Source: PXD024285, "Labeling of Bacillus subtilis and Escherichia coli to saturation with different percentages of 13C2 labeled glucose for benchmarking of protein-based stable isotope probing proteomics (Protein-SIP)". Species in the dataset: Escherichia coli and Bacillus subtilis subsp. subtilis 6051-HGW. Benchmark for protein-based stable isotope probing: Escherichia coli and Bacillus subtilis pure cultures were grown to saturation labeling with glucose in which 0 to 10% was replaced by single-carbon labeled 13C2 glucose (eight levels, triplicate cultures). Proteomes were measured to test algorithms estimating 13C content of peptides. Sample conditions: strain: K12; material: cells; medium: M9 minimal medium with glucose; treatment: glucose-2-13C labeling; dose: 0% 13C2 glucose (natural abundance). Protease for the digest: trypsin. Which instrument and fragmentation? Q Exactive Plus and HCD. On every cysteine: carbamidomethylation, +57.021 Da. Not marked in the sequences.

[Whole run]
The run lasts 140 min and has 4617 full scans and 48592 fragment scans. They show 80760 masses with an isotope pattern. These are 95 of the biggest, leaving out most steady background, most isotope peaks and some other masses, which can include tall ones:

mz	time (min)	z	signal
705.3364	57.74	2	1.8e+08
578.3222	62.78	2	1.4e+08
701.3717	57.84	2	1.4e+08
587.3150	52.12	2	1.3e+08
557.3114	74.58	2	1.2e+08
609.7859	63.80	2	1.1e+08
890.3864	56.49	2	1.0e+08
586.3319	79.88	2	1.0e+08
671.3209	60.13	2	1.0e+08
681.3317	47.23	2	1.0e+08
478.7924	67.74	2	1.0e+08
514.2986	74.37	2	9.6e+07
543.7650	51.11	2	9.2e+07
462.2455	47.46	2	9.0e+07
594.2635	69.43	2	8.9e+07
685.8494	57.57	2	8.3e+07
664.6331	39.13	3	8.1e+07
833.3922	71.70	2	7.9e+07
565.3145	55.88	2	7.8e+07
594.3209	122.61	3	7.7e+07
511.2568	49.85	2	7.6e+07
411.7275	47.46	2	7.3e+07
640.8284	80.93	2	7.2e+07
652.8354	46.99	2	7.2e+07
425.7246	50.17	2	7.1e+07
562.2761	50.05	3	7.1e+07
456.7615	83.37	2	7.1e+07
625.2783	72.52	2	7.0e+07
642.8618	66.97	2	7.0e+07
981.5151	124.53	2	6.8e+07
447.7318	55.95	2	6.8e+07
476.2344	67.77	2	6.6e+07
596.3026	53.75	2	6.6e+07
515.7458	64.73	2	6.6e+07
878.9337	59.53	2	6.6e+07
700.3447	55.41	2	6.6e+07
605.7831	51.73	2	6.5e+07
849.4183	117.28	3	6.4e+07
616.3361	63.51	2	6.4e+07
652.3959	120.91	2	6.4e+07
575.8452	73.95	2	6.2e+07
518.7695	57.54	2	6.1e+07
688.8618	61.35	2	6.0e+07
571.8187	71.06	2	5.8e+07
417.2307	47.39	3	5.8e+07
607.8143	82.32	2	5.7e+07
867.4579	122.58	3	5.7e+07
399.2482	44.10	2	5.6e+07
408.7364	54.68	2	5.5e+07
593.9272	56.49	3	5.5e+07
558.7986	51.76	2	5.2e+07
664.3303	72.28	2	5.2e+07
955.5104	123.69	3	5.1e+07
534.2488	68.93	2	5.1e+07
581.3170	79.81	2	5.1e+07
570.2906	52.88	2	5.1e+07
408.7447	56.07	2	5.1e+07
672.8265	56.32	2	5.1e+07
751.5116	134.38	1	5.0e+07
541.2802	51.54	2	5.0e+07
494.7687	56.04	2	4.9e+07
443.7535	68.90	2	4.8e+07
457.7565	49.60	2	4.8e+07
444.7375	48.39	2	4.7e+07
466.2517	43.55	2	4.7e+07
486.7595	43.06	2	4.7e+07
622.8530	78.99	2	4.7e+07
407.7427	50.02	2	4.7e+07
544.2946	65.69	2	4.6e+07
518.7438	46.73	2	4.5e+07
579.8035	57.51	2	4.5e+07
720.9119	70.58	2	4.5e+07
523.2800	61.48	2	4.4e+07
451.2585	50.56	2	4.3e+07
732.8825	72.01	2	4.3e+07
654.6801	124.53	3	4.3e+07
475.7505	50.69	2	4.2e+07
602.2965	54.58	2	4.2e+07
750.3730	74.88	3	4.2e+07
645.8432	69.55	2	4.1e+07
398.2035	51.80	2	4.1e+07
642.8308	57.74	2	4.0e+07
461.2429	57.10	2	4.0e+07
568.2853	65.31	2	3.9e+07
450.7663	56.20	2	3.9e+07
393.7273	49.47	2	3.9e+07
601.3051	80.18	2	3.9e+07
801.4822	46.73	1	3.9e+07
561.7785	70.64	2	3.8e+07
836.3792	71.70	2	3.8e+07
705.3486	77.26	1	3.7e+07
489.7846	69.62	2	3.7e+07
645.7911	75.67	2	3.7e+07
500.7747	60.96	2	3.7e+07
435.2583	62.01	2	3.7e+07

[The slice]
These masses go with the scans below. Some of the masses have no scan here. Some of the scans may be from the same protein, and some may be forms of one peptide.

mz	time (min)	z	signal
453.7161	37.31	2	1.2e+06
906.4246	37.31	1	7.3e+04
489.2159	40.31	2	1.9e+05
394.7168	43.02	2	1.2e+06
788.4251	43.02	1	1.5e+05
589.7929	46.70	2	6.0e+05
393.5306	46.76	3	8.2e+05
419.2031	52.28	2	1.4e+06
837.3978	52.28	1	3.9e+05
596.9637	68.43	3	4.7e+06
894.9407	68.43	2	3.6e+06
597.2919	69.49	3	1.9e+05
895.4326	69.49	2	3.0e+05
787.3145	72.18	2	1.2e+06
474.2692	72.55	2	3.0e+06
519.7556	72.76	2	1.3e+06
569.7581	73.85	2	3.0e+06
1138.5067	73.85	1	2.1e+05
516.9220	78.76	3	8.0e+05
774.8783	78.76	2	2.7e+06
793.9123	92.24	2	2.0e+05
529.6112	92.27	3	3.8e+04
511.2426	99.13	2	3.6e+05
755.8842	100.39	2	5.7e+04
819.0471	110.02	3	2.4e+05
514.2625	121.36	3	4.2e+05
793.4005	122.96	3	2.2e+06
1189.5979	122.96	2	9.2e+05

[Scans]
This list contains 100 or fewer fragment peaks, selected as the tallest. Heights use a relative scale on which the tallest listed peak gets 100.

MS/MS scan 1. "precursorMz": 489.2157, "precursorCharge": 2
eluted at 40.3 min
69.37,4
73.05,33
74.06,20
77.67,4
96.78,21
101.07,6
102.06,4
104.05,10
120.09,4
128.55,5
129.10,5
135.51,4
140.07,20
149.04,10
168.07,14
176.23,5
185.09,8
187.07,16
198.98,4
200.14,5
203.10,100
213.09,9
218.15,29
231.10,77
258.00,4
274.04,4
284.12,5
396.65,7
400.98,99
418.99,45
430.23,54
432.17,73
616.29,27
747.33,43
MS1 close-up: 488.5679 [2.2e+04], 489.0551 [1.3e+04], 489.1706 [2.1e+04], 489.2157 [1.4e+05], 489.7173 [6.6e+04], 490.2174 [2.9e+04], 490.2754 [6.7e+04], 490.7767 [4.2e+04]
Peptide matches:
#1 TEMGEPDAK (0.99)
Ions assigned: 218.15: y2+, 430.23: y4+, 616.29: y6+, 747.33: y7+, 231.10: b2+, 129.10: y1-H2O+, 200.14: y2-H2O+, 213.09: b2-H2O+, 74.06: a1+, 203.10: a2+, 187.07: internal-GE, 284.12: internal-GEP, 102.06: imm E, 104.05: imm M

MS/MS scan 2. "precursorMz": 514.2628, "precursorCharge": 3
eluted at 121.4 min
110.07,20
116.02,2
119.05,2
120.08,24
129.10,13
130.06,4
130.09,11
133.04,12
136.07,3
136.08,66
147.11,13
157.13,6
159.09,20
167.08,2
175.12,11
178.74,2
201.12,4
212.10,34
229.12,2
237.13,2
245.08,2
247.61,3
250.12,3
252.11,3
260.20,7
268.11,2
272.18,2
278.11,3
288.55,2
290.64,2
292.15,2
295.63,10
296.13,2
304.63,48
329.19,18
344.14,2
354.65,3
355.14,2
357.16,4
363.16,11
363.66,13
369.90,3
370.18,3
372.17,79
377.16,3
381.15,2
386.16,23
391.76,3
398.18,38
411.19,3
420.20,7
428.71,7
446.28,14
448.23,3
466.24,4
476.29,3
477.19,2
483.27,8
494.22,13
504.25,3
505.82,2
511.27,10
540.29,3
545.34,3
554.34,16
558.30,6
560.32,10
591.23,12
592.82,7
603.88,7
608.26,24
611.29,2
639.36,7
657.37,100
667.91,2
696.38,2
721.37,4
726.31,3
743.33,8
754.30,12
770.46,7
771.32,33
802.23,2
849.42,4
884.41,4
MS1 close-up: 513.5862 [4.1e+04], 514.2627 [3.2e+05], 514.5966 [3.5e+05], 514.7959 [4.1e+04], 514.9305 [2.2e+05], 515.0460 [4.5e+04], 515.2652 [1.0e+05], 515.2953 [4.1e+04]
Peptide matches:
#1 CPVHNYIPNWLK (0.99)
Ions assigned: 147.11: y1+, 260.20: y2+, 446.28: y3+, 560.32: y4+, 657.37: y5+, 329.19: y5++, 770.46: y6+, 592.82: y9++, 357.16: b3+, 494.22: b4+, 247.61: b4++, 608.26: b5+, 304.63: b5++, 771.32: b6+, 386.16: b6++, 884.41: b7+, 129.10: y1-H2O+, 130.09: y1-NH3+, 591.23: b5-NH3+, 295.63: b5-H2O++, 754.30: b6-NH3+, 377.16: b6-H2O++, 133.04: a1+, 743.33: a6+, 212.10: internal-PN, 237.13: internal-VH, 250.12: internal-NY-CO, 252.11: internal-HN, 278.11: internal-NY, 398.18: internal-PNW, 448.23: internal-PVHN, 511.27: internal-IPNW, 611.29: internal-PVHNY, 110.07: imm H, 136.08: imm Y, 159.09: imm W

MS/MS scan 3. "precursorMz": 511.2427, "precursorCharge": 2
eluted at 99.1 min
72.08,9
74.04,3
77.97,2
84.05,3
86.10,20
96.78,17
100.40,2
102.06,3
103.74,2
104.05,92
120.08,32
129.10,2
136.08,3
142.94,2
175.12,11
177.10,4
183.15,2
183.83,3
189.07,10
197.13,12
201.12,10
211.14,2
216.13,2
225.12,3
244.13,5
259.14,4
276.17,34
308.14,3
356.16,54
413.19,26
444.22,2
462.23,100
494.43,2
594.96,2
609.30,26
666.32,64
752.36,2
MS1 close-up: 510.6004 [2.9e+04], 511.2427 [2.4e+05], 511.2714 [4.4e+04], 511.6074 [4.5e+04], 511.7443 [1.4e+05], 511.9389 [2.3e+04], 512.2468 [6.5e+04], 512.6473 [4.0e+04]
Peptide matches:
#1 (-17.03)-QLMGFGETR (0.99)
Ions assigned: 175.12: y1+, 276.17: y2+, 462.23: y4+, 609.30: y5+, 666.32: y6+, 225.12: b2+, 356.16: b3+, 413.19: b4+, 259.14: y2-NH3+, 444.22: y4-H2O+, 84.05: a1+, 197.13: a2+, 189.07: internal-MG, 86.10: imm L/I, 102.06: imm E, 104.05: imm M, 120.08: imm F

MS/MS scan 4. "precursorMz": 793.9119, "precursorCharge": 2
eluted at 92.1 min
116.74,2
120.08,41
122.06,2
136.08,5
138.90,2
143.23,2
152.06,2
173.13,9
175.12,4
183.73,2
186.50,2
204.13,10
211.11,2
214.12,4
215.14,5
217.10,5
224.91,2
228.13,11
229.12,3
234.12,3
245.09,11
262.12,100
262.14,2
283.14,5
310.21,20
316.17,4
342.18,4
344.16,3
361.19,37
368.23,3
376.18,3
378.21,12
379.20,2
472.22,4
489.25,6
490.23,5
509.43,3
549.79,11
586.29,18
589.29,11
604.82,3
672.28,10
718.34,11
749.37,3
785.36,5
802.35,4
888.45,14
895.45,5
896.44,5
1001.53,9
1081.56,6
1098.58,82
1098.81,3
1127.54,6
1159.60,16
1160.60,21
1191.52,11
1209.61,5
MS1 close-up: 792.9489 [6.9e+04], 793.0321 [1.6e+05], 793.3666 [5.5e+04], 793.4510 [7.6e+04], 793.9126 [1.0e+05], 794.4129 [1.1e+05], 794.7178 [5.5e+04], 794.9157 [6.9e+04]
Peptide matches:
#1 FNVQPLGIEVNGN(+0.98)GK (0.90)
#2 FNVQPLGIEVN(+0.98)GNGK (0.05)
Positional isomers that this scan does not fully resolve.
Ions assigned under the best match: 204.13: y2+, 376.18: y4+, 490.23: y5+, 589.29: y6+, 718.34: y7+, 888.45: y9+, 1001.53: y10+, 1098.58: y11+, 549.79: y11++, 262.12: b2+, 361.19: b3+, 489.25: b4+, 1081.56: y11-NH3+, 1209.61: y12-NH3+, 604.82: y12-H2O++, 245.09: b2-NH3+, 344.16: b3-NH3+, 472.22: b4-NH3+, 234.12: a2+, 211.11: internal-EV-H2O, 214.12: internal-NV, 228.13: internal-VQ, 229.12: internal-EV, 342.18: internal-NVQ, 120.08: imm F

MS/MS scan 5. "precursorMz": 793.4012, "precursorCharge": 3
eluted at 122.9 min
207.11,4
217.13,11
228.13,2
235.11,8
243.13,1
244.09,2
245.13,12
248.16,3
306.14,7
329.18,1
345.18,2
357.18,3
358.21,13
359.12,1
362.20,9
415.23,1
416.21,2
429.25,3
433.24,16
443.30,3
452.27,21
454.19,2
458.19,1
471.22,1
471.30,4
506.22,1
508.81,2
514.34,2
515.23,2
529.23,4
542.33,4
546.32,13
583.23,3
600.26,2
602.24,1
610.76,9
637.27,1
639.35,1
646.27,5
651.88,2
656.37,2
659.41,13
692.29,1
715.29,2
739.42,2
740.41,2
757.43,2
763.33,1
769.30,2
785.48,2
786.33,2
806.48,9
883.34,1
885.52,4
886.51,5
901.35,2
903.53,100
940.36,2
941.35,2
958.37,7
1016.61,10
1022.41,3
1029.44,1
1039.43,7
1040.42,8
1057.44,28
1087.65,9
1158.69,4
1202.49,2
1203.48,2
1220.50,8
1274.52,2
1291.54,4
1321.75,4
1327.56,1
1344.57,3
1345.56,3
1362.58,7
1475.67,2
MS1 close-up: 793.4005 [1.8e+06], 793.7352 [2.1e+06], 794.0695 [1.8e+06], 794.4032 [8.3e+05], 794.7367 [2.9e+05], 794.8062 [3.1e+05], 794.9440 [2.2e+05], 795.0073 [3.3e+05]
Peptide matches:
#1 GGLENEDADGVYAALPFLIANTK (0.99)
Ions assigned: 248.16: y2+, 362.20: y3+, 433.24: y4+, 546.32: y5+, 659.41: y6+, 806.48: y7+, 903.53: y8+, 452.27: y8++, 1016.61: y9+, 508.81: y9++, 1087.65: y10+, 1158.69: y11+, 1321.75: y12+, 739.42: y14++, 228.13: b3+, 357.18: b4+, 471.22: b5+, 600.26: b6+, 715.29: b7+, 786.33: b8+, 901.35: b9+, 958.37: b10+, 1057.44: b11+, 1220.50: b12+, 1291.54: b13+, 1362.58: b14+, 1475.67: b15+, 345.18: y3-NH3+, 415.23: y4-H2O+, 416.21: y4-NH3+, 885.52: y8-H2O+, 886.51: y8-NH3+, 454.19: b5-NH3+, 583.23: b6-NH3+, 769.30: b8-NH3+, 883.34: b9-H2O+, 940.36: b10-H2O+, 941.35: b10-NH3+, 1039.43: b11-H2O+, 1040.42: b11-NH3+, 1202.49: b12-H2O+, 1203.48: b12-NH3+, 1274.52: b13-NH3+, 1344.57: b14-H2O+, 1345.56: b14-NH3+, 329.18: a4+, 207.11: internal-YA-CO, 217.13: internal-PF-CO, 235.11: internal-YA, 243.13: internal-LE, 244.09: internal-EN, 245.13: internal-PF, 306.14: internal-YAA, 358.21: internal-LPF, 359.12: internal-NED, 429.25: internal-ALPF, 471.30: internal-LPFL, 542.33: internal-PFLIA, 656.37: internal-PFLIAN

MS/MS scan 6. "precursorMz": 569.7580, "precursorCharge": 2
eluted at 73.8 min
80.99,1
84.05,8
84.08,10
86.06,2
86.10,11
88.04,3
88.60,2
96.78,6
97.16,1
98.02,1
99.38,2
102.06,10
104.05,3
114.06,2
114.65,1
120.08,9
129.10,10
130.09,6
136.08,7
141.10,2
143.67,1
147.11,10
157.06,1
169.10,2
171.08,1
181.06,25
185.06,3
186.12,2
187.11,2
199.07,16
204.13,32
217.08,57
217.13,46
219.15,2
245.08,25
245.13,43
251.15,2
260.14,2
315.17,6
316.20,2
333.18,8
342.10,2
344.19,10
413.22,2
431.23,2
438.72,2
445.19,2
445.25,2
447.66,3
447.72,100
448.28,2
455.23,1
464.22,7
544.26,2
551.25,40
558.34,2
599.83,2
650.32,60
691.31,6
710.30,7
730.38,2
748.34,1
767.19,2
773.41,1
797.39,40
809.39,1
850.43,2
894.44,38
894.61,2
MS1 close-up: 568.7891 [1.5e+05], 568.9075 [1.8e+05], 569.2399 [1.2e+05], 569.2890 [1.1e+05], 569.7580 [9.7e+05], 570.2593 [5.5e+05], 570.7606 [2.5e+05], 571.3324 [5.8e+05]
Peptide matches:
#1 DEPFVSMEGK (0.99)
Ions assigned: 147.11: y1+, 204.13: y2+, 333.18: y3+, 464.22: y4+, 551.25: y5+, 650.32: y6+, 797.39: y7+, 894.44: y8+, 447.72: y8++, 245.08: b2+, 129.10: y1-H2O+, 130.09: y1-NH3+, 186.12: y2-H2O+, 187.11: y2-NH3+, 315.17: y3-H2O+, 438.72: y8-H2O++, 88.04: a1+, 217.08: a2+, 217.13: internal-PF-CO, 245.13: internal-PF, 344.19: internal-PFV, 431.23: internal-PFVS, 691.31: internal-PFVSME, 84.05: imm E-H2O, 84.08: imm K-NH3, 102.06: imm E, 104.05: imm M, 120.08: imm F

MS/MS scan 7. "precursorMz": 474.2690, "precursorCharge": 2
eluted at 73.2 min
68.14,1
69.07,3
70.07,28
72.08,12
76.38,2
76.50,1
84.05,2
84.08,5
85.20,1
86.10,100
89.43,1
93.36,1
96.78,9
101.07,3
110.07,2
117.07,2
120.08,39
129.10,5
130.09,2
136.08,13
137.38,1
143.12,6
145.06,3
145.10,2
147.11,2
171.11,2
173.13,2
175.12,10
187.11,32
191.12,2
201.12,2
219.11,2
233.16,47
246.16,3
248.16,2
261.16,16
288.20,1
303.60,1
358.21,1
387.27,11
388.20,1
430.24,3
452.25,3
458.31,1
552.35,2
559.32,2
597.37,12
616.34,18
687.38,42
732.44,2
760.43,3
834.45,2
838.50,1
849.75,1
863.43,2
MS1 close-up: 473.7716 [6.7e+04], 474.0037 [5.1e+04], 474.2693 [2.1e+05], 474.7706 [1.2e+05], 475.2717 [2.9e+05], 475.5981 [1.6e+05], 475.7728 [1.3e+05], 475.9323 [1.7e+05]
Peptide matches:
#1 IFAGGDIVR (0.99)
Ions assigned: 175.12: y1+, 387.27: y3+, 559.32: y5+, 616.34: y6+, 687.38: y7+, 834.45: y8+, 261.16: b2+, 233.16: a2+, 191.12: internal-FA-CO, 219.11: internal-FA, 72.08: imm V, 86.10: imm L/I, 120.08: imm F

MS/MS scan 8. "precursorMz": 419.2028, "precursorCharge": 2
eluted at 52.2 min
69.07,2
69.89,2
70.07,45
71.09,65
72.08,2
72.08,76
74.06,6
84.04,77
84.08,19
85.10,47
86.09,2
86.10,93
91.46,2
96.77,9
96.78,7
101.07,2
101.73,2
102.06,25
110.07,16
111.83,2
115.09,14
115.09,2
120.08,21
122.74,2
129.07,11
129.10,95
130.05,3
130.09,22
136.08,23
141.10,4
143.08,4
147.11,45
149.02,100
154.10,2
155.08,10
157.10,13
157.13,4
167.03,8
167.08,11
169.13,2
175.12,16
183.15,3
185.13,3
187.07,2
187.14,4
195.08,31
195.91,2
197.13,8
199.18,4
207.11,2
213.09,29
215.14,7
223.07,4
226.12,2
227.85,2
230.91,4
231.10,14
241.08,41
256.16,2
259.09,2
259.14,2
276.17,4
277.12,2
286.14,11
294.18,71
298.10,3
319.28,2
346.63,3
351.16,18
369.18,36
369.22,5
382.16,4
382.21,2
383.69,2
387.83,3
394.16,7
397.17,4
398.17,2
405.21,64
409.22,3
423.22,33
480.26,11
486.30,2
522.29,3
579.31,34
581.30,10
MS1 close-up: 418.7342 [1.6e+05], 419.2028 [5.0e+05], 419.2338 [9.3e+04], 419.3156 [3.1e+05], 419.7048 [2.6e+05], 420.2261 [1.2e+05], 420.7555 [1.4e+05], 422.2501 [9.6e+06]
Peptide matches:
#1 EEGVEFK (0.99)
Ions assigned: 147.11: y1+, 294.18: y2+, 423.22: y3+, 522.29: y4+, 579.31: y5+, 259.09: b2+, 129.10: y1-H2O+, 130.09: y1-NH3+, 276.17: y2-H2O+, 405.21: y3-H2O+, 241.08: b2-H2O+, 298.10: b3-H2O+, 397.17: b4-H2O+, 102.06: a1+, 231.10: a2+, 286.14: internal-EGV, 72.08: imm V, 84.04: imm E-H2O, 84.08: imm K-NH3, 120.08: imm F

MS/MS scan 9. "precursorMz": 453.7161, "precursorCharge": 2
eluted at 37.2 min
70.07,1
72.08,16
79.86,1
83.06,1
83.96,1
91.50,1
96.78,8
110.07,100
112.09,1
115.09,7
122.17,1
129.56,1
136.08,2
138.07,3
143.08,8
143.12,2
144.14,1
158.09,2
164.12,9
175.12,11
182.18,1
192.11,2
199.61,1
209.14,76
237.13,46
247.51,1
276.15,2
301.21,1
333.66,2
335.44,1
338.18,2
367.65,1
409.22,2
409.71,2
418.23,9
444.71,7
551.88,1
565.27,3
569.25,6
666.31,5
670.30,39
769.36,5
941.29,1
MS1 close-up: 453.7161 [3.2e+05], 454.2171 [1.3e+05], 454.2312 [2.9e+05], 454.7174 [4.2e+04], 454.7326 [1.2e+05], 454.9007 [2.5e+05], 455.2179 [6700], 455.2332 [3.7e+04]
Peptide matches:
#1 HVTCAYR (0.99)
Ions assigned: 175.12: y1+, 409.22: y3+, 670.30: y5+, 769.36: y6+, 237.13: b2+, 338.18: b3+, 569.25: b5+, 158.09: y1-NH3+, 209.14: a2+, 444.71: parent-H2O++, 72.08: imm V, 110.07: imm H, 112.09: imm R-NH3, 136.08: imm Y

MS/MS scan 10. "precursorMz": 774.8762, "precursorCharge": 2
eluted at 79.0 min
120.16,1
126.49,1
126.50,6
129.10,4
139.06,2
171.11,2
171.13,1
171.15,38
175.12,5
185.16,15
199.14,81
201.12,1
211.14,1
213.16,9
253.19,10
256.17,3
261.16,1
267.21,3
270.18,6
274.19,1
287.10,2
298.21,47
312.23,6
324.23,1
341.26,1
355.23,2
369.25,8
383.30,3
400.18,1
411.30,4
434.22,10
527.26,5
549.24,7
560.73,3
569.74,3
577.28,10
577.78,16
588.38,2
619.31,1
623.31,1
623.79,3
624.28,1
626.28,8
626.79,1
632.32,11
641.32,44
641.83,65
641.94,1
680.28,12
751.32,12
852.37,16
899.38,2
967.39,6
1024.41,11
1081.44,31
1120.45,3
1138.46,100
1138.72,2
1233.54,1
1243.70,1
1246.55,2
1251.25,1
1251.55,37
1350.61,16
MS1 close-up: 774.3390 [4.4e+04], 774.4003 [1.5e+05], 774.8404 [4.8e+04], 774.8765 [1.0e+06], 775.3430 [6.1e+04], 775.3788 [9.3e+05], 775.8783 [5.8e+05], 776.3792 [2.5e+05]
Peptide matches:
#1 VVVLGGGDTAMDCVR (0.99)
Ions assigned: 175.12: y1+, 274.19: y2+, 434.22: y3+, 549.24: y4+, 680.28: y5+, 751.32: y6+, 852.37: y7+, 967.39: y8+, 1024.41: y9+, 1081.44: y10+, 1138.46: y11+, 569.74: y11++, 1251.55: y12+, 626.28: y12++, 1350.61: y13+, 199.14: b2+, 298.21: b3+, 411.30: b4+, 1120.45: y11-H2O+, 560.73: y11-H2O++, 1233.54: y12-H2O+, 171.15: a2+, 383.30: a4+, 171.11: internal-LG, 185.16: internal-VL-CO, 213.16: internal-VL, 270.18: internal-VLG, 287.10: internal-GGGD, 312.23: internal-VVL, 369.25: internal-VVLG

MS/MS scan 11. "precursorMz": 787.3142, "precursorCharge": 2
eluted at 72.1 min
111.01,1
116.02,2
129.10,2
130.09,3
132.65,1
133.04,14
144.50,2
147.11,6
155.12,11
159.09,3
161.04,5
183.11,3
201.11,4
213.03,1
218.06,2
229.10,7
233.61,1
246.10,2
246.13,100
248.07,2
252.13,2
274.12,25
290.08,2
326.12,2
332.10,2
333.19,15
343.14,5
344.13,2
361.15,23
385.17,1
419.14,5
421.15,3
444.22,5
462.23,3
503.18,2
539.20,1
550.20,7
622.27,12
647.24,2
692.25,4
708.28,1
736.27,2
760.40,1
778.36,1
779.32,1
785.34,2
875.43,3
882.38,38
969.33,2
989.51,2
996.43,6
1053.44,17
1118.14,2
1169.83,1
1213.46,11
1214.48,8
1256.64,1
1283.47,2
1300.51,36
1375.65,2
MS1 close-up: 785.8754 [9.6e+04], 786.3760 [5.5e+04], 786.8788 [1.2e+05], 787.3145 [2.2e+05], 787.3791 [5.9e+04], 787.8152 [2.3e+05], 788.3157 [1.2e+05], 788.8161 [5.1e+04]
Peptide matches:
#1 CLSCGNPYCEWK (0.99)
Ions assigned: 147.11: y1+, 333.19: y2+, 462.23: y3+, 622.27: y4+, 785.34: y5+, 882.38: y6+, 996.43: y7+, 1053.44: y8+, 1213.46: y9+, 1300.51: y10+, 274.12: b2+, 361.15: b3+, 692.25: b6+, 129.10: y1-H2O+, 130.09: y1-NH3+, 444.22: y3-H2O+, 1283.47: y10-NH3+, 343.14: b3-H2O+, 503.18: b4-H2O+, 133.04: a1+, 246.13: a2+, 218.06: internal-CG, 248.07: internal-SC, 290.08: internal-CE, 332.10: internal-CGN, 419.14: internal-SCGN, 421.15: internal-PYC, 550.20: internal-PYCE, 736.27: internal-PYCEW, 159.09: imm W

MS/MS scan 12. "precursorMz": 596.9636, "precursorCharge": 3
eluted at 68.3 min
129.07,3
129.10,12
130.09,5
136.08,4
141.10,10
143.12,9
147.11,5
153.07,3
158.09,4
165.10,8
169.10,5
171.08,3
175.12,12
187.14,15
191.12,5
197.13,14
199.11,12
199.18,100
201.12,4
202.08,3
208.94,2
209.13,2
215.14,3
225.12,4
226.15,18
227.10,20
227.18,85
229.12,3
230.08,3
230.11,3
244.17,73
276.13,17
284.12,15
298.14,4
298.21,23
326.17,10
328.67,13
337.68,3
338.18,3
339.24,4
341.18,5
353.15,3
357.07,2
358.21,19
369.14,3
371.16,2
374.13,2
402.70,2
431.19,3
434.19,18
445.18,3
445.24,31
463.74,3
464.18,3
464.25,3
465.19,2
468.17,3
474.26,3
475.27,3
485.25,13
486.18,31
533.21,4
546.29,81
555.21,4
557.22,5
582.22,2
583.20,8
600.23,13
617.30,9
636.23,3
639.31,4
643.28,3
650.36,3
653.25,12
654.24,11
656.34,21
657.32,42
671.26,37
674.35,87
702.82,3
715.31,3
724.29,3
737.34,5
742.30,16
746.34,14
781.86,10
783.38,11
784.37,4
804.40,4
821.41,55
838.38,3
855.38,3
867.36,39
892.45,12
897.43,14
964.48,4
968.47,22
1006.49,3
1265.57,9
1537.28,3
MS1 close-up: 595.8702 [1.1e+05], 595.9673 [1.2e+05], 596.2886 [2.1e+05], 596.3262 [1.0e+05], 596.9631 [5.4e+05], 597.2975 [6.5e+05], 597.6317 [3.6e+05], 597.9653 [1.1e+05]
Peptide matches:
#1 IIAPEGSDNAFQTSNPK (0.99)
Ions assigned: 147.11: y1+, 244.17: y2+, 358.21: y3+, 445.24: y4+, 546.29: y5+, 674.35: y6+, 337.68: y6++, 821.41: y7+, 892.45: y8+, 1006.49: y9+, 1265.57: y12+, 746.34: y14++, 781.86: y15++, 227.18: b2+, 298.21: b3+, 783.38: b8+, 897.43: b9+, 968.47: b10+, 129.10: y1-H2O+, 130.09: y1-NH3+, 226.15: y2-H2O+, 341.18: y3-NH3+, 656.34: y6-H2O+, 657.32: y6-NH3+, 328.67: y6-H2O++, 737.34: y14-H2O++, 199.18: a2+, 141.10: internal-AP-CO, 169.10: internal-AP, 199.11: internal-PE-CO, 202.08: internal-SN, 227.10: internal-PE, 230.08: internal-DN, 230.11: internal-QT, 276.13: internal-FQ, 284.12: internal-PEG, 298.14: internal-APE, 371.16: internal-PEGS, 374.13: internal-GSDN, 431.19: internal-QTSN, 486.18: internal-PEGSD, 600.23: internal-PEGSDN

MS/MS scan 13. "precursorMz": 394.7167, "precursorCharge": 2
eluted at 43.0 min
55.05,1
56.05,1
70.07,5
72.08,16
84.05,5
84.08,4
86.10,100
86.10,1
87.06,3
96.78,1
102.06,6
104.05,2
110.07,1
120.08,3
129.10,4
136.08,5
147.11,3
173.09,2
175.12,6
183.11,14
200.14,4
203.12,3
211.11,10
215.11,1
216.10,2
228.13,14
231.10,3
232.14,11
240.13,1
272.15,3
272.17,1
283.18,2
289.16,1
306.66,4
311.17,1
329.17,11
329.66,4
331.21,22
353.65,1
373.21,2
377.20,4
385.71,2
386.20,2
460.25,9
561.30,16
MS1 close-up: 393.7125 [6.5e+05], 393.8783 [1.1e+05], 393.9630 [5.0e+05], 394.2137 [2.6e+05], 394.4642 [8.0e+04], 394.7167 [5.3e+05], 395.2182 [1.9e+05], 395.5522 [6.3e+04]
Peptide matches:
#1 LNTEVGR (0.99)
Ions assigned: 175.12: y1+, 232.14: y2+, 331.21: y3+, 460.25: y4+, 561.30: y5+, 228.13: b2+, 215.11: y2-NH3+, 272.15: y5-H2O++, 329.17: y6-H2O++, 329.66: y6-NH3++, 211.11: b2-NH3+, 311.17: b3-H2O+, 200.14: a2+, 385.71: parent-H2O++, 386.20: parent-NH3++, 216.10: internal-NT, 231.10: internal-TE, 72.08: imm V, 84.05: imm E-H2O, 86.10: imm L/I, 87.06: imm N, 102.06: imm E

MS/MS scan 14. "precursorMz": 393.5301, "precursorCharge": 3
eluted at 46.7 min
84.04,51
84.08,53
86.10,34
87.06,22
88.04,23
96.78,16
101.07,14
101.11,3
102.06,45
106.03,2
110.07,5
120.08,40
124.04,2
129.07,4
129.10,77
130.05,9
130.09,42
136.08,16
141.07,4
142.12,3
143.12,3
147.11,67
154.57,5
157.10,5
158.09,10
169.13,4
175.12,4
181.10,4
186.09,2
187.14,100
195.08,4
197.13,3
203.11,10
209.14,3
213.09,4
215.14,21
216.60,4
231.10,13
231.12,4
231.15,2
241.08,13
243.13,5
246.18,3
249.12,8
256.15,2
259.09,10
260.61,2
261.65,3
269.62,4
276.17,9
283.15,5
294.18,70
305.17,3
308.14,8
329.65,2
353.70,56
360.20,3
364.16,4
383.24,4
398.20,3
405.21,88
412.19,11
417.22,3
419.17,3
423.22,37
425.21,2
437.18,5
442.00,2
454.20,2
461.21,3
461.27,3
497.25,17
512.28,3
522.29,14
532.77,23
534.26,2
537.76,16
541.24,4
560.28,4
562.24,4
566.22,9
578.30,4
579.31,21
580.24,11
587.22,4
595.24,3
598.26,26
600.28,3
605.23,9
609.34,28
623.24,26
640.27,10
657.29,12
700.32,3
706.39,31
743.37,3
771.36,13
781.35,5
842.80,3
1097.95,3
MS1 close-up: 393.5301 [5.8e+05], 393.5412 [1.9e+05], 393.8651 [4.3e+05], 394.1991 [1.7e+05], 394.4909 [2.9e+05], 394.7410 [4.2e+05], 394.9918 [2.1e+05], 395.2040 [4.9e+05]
Compared with scan 8, the neutral mass is about 341.18 Da heavier. Recurring here: scan 8's y1+, y2+, y3+, y4+ and y5+. Shifted by that mass: scan 8's b2+ to 600.28 (b5+ here).
Peptide matches:
#1 NAREEGVEFK (0.99)
Ions assigned: 147.11: y1+, 294.18: y2+, 423.22: y3+, 522.29: y4+, 261.65: y4++, 579.31: y5+, 497.25: y8++, 532.77: y9++, 186.09: b2+, 600.28: b5+, 657.29: b6+, 129.10: y1-H2O+, 130.09: y1-NH3+, 276.17: y2-H2O+, 405.21: y3-H2O+, 203.11: y3-H2O++, 454.20: b4-NH3+, 640.27: b6-NH3+, 87.06: a1+, 158.09: a2+, 84.04: imm E-H2O, 84.08: imm K-NH3, 101.11: imm K, 102.06: imm E, 120.08: imm F

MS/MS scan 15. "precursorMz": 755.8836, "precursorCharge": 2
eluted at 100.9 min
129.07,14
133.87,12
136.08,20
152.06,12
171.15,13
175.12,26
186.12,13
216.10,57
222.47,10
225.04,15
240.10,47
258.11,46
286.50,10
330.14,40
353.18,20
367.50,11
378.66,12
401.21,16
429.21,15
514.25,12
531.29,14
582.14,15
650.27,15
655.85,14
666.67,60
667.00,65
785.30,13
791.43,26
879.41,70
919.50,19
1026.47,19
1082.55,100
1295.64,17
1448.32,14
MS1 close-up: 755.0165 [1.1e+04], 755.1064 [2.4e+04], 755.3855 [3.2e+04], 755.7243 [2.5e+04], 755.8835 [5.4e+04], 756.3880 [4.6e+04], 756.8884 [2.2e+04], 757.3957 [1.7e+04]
Peptide matches:
#1 SQNVYQFIDLQR (0.99)
Ions assigned: 175.12: y1+, 531.29: y4+, 791.43: y6+, 919.50: y7+, 1082.55: y8+, 216.10: b2+, 330.14: b3+, 429.21: b4+, 401.21: a4+, 136.08: imm Y

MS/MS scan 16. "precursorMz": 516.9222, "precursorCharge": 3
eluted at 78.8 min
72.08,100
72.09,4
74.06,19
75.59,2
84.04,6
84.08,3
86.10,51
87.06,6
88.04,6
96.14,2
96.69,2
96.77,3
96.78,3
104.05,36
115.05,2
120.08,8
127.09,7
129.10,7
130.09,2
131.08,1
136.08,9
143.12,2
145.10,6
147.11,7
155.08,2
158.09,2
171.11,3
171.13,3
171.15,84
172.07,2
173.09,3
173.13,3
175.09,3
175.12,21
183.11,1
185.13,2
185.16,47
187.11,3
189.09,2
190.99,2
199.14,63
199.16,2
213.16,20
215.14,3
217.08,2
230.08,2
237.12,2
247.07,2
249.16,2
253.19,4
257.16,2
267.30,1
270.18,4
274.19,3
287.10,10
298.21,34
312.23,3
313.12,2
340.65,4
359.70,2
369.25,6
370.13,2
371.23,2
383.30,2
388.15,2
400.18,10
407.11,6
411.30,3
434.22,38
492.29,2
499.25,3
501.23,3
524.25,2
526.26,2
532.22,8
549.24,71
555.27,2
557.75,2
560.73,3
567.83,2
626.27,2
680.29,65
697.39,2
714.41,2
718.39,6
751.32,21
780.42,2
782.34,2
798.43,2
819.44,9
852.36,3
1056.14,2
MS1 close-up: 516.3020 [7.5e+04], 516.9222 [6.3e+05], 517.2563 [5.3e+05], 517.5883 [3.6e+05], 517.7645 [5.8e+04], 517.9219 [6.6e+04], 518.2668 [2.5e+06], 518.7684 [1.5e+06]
Same neutral mass as scan 10, in a different charge state and at about the same time. Shared peaks include scan 10's y1+, y2+, y3+, y4+, y5+, y6+, y7+ and y12++.
Peptide matches:
#1 VVVLGGGDTAMDCVR (0.99)
Ions assigned: 175.12: y1+, 274.19: y2+, 434.22: y3+, 549.24: y4+, 680.29: y5+, 340.65: y5++, 751.32: y6+, 852.36: y7+, 626.27: y12++, 199.14: b2+, 298.21: b3+, 411.30: b4+, 697.39: b8+, 798.43: b9+, 158.09: y1-NH3+, 257.16: y2-NH3+, 532.22: y4-NH3+, 560.73: y11-H2O++, 780.42: b9-H2O+, 171.15: a2+, 383.30: a4+, 87.06: internal-GG-CO, 115.05: internal-GG, 143.12: internal-LG-CO, 145.10: internal-TA-CO, 155.08: internal-TA-H2O, 171.11: internal-LG, 172.07: internal-GGG, 173.09: internal-TA, 185.16: internal-VL-CO, 189.09: internal-DT-CO, 213.16: internal-VL, 217.08: internal-DT, 230.08: internal-GGD, 247.07: internal-MD, 270.18: internal-VLG, 287.10: internal-GGGD, 312.23: internal-VVL, 369.25: internal-VVLG, 407.11: internal-MDC, 72.08: imm V, 74.06: imm T, 86.10: imm L/I, 88.04: imm D, 104.05: imm M

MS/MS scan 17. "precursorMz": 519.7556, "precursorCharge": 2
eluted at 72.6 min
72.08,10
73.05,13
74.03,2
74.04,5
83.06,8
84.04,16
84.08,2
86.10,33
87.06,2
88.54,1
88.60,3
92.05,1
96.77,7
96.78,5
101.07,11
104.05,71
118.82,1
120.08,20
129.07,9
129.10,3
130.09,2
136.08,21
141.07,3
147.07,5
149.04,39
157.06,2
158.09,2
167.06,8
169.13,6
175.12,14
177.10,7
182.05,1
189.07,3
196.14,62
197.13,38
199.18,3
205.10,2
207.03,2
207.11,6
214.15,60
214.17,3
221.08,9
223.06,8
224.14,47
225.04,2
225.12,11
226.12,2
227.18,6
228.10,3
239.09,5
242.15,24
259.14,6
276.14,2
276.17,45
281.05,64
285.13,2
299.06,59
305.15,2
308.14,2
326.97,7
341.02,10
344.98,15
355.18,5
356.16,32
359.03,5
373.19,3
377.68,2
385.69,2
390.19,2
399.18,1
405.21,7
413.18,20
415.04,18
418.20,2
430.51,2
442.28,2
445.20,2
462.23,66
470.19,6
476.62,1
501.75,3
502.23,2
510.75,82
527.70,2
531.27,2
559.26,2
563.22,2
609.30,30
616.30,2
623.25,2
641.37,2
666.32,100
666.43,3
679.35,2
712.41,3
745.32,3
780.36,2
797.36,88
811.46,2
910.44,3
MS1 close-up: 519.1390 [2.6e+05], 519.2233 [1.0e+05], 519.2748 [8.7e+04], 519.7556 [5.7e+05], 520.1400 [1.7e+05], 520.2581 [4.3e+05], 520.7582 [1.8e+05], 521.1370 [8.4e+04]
Relative to scan 3, this peptide measures about 17.03 Da heavier. Recurring here: scan 3's y1+, y2+, y4+, y5+ and y6+. Moved by the same mass: that scan's b2+ to 242.15, b3+ to 373.19.
Peptide matches:
#1 QLMGFGETR (0.99)
Ions assigned: 175.12: y1+, 276.17: y2+, 405.21: y3+, 462.23: y4+, 609.30: y5+, 305.15: y5++, 666.32: y6+, 797.36: y7+, 399.18: y7++, 910.44: y8+, 242.15: b2+, 373.19: b3+, 158.09: y1-NH3+, 259.14: y2-NH3+, 445.20: y4-NH3+, 224.14: b2-H2O+, 225.12: b2-NH3+, 355.18: b3-H2O+, 356.16: b3-NH3+, 413.18: b4-NH3+, 559.26: b5-H2O+, 616.30: b6-H2O+, 101.07: a1+, 214.15: a2+, 510.75: parent-H2O++, 177.10: internal-GF-CO, 189.07: internal-MG, 205.10: internal-GF, 84.04: imm E-H2O, 86.10: imm L/I, 104.05: imm M, 120.08: imm F

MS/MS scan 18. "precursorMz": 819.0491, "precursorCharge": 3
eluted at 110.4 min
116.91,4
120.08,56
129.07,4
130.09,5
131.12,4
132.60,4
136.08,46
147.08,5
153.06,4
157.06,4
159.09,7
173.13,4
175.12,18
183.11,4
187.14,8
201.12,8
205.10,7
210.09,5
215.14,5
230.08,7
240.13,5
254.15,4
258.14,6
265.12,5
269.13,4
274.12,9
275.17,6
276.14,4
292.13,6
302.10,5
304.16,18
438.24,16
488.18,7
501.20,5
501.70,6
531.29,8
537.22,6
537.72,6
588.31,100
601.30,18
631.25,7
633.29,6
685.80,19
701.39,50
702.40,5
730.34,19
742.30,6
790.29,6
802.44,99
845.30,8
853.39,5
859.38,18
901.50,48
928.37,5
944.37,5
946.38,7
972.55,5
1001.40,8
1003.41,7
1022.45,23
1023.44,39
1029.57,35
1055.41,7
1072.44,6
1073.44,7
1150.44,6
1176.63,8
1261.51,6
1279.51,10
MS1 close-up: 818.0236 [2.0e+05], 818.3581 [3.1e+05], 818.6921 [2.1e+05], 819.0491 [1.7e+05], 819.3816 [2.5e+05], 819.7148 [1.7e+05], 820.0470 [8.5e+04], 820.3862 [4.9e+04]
Peptide matches:
#1 LCEGSCTLNDEFGAVTIGNIER (0.99)
Ions assigned: 175.12: y1+, 304.16: y2+, 531.29: y4+, 588.31: y5+, 701.39: y6+, 802.44: y7+, 901.50: y8+, 972.55: y9+, 1029.57: y10+, 1176.63: y11+, 274.12: b2+, 1150.44: b10+, 1279.51: b11+, 790.29: b7-H2O+, 1261.51: b11-H2O+, 129.07: internal-GA, 173.13: internal-VT-CO, 183.11: internal-VT-H2O, 187.14: internal-TL-CO, 201.12: internal-VT, 205.10: internal-FG, 215.14: internal-TL, 230.08: internal-ND, 120.08: imm F

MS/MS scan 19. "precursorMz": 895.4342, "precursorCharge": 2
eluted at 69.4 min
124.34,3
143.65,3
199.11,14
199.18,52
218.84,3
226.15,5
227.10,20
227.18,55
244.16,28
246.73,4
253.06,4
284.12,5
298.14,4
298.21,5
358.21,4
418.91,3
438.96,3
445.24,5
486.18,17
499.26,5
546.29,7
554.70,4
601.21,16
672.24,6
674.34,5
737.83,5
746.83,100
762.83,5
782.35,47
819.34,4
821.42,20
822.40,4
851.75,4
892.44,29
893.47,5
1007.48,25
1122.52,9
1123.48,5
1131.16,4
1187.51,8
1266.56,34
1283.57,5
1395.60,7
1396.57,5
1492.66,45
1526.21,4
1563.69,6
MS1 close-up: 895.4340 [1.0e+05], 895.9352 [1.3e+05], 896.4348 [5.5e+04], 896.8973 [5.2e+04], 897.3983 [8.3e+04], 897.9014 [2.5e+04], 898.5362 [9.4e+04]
Against scan 12, the neutral mass is about 0.98 Da heavier. Shared peaks include that scan's b2+, b3+, y2+, y3+, y4+, y5+, y6+ and y7+. Moved by the same mass, divided by the ion's charge: scan 12's y9+ to 1007.48, y12+ to 1266.56, y14++ to 746.83, y15++ to 782.35.
Peptide matches:
#1 IIAPEGSDN(+0.98)AFQTSNPK (0.99)
Ions assigned: 244.16: y2+, 358.21: y3+, 445.24: y4+, 546.29: y5+, 674.34: y6+, 821.42: y7+, 1007.48: y9+, 1122.52: y10+, 1266.56: y12+, 1395.60: y13+, 1492.66: y14+, 746.83: y14++, 1563.69: y15+, 782.35: y15++, 227.18: b2+, 298.21: b3+, 226.15: y2-H2O+, 737.83: y14-H2O++, 199.18: a2+, 199.11: internal-PE-CO, 227.10: internal-PE, 284.12: internal-PEG, 298.14: internal-APE, 486.18: internal-PEGSD, 601.21: internal-PEGSDN(+0.98)

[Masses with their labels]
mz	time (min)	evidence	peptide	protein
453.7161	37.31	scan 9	HVTCAYR	gltD
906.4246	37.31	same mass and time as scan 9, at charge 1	HVTCAYR	gltD
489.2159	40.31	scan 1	TEMGEPDAK	gltD
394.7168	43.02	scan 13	LNTEVGR	gltD
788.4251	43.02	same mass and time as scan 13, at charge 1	LNTEVGR	gltD
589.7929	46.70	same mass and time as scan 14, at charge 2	NAREEGVEFK	gltD
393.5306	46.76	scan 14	NAREEGVEFK	gltD
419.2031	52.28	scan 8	EEGVEFK	gltD
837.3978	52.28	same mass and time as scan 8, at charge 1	EEGVEFK	gltD
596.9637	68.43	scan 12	IIAPEGSDNAFQTSNPK	gltD
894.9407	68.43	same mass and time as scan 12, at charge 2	IIAPEGSDNAFQTSNPK	gltD
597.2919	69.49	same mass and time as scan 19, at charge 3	IIAPEGSDN(+0.98)AFQTSNPK	gltD
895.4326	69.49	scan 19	IIAPEGSDN(+0.98)AFQTSNPK	gltD
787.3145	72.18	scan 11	CLSCGNPYCEWK	gltD
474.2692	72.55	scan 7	IFAGGDIVR	gltD
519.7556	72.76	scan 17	QLMGFGETR	gltD
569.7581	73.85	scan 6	DEPFVSMEGK	gltD
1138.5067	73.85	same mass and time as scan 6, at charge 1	DEPFVSMEGK	gltD
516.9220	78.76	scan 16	VVVLGGGDTAMDCVR	gltD (or a close relative)
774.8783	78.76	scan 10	VVVLGGGDTAMDCVR	gltD (or a close relative)
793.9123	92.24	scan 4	FNVQPLGIEVNGN(+0.98)GK (site uncertain)	gltD
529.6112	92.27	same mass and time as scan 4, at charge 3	FNVQPLGIEVNGN(+0.98)GK (site uncertain)	gltD
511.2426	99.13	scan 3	(-17.03)-QLMGFGETR	gltD
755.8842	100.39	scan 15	SQNVYQFIDLQR	gltD
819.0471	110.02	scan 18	LCEGSCTLNDEFGAVTIGNIER	gltD
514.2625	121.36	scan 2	CPVHNYIPNWLK	gltD
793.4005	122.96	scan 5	GGLENEDADGVYAALPFLIANTK	gltD
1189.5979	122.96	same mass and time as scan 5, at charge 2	GGLENEDADGVYAALPFLIANTK	gltD

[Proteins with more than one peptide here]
- Scans 1, 2, 3, 4, 5, 6, 7, 8, 9, 10, 11, 12, 13, 14, 15, 16, 17, 18 and 19: 16 peptides of Glutamate synthase [NADPH] small chain (gltD, P09832). These scans cover residues 2-13, 47-70, 103-124, 215-221, 247-288, 290-304, 313-319, 334-358, 367-375 and 422-447 of its 472 residues. 1 of the peptides could also come from a close relative.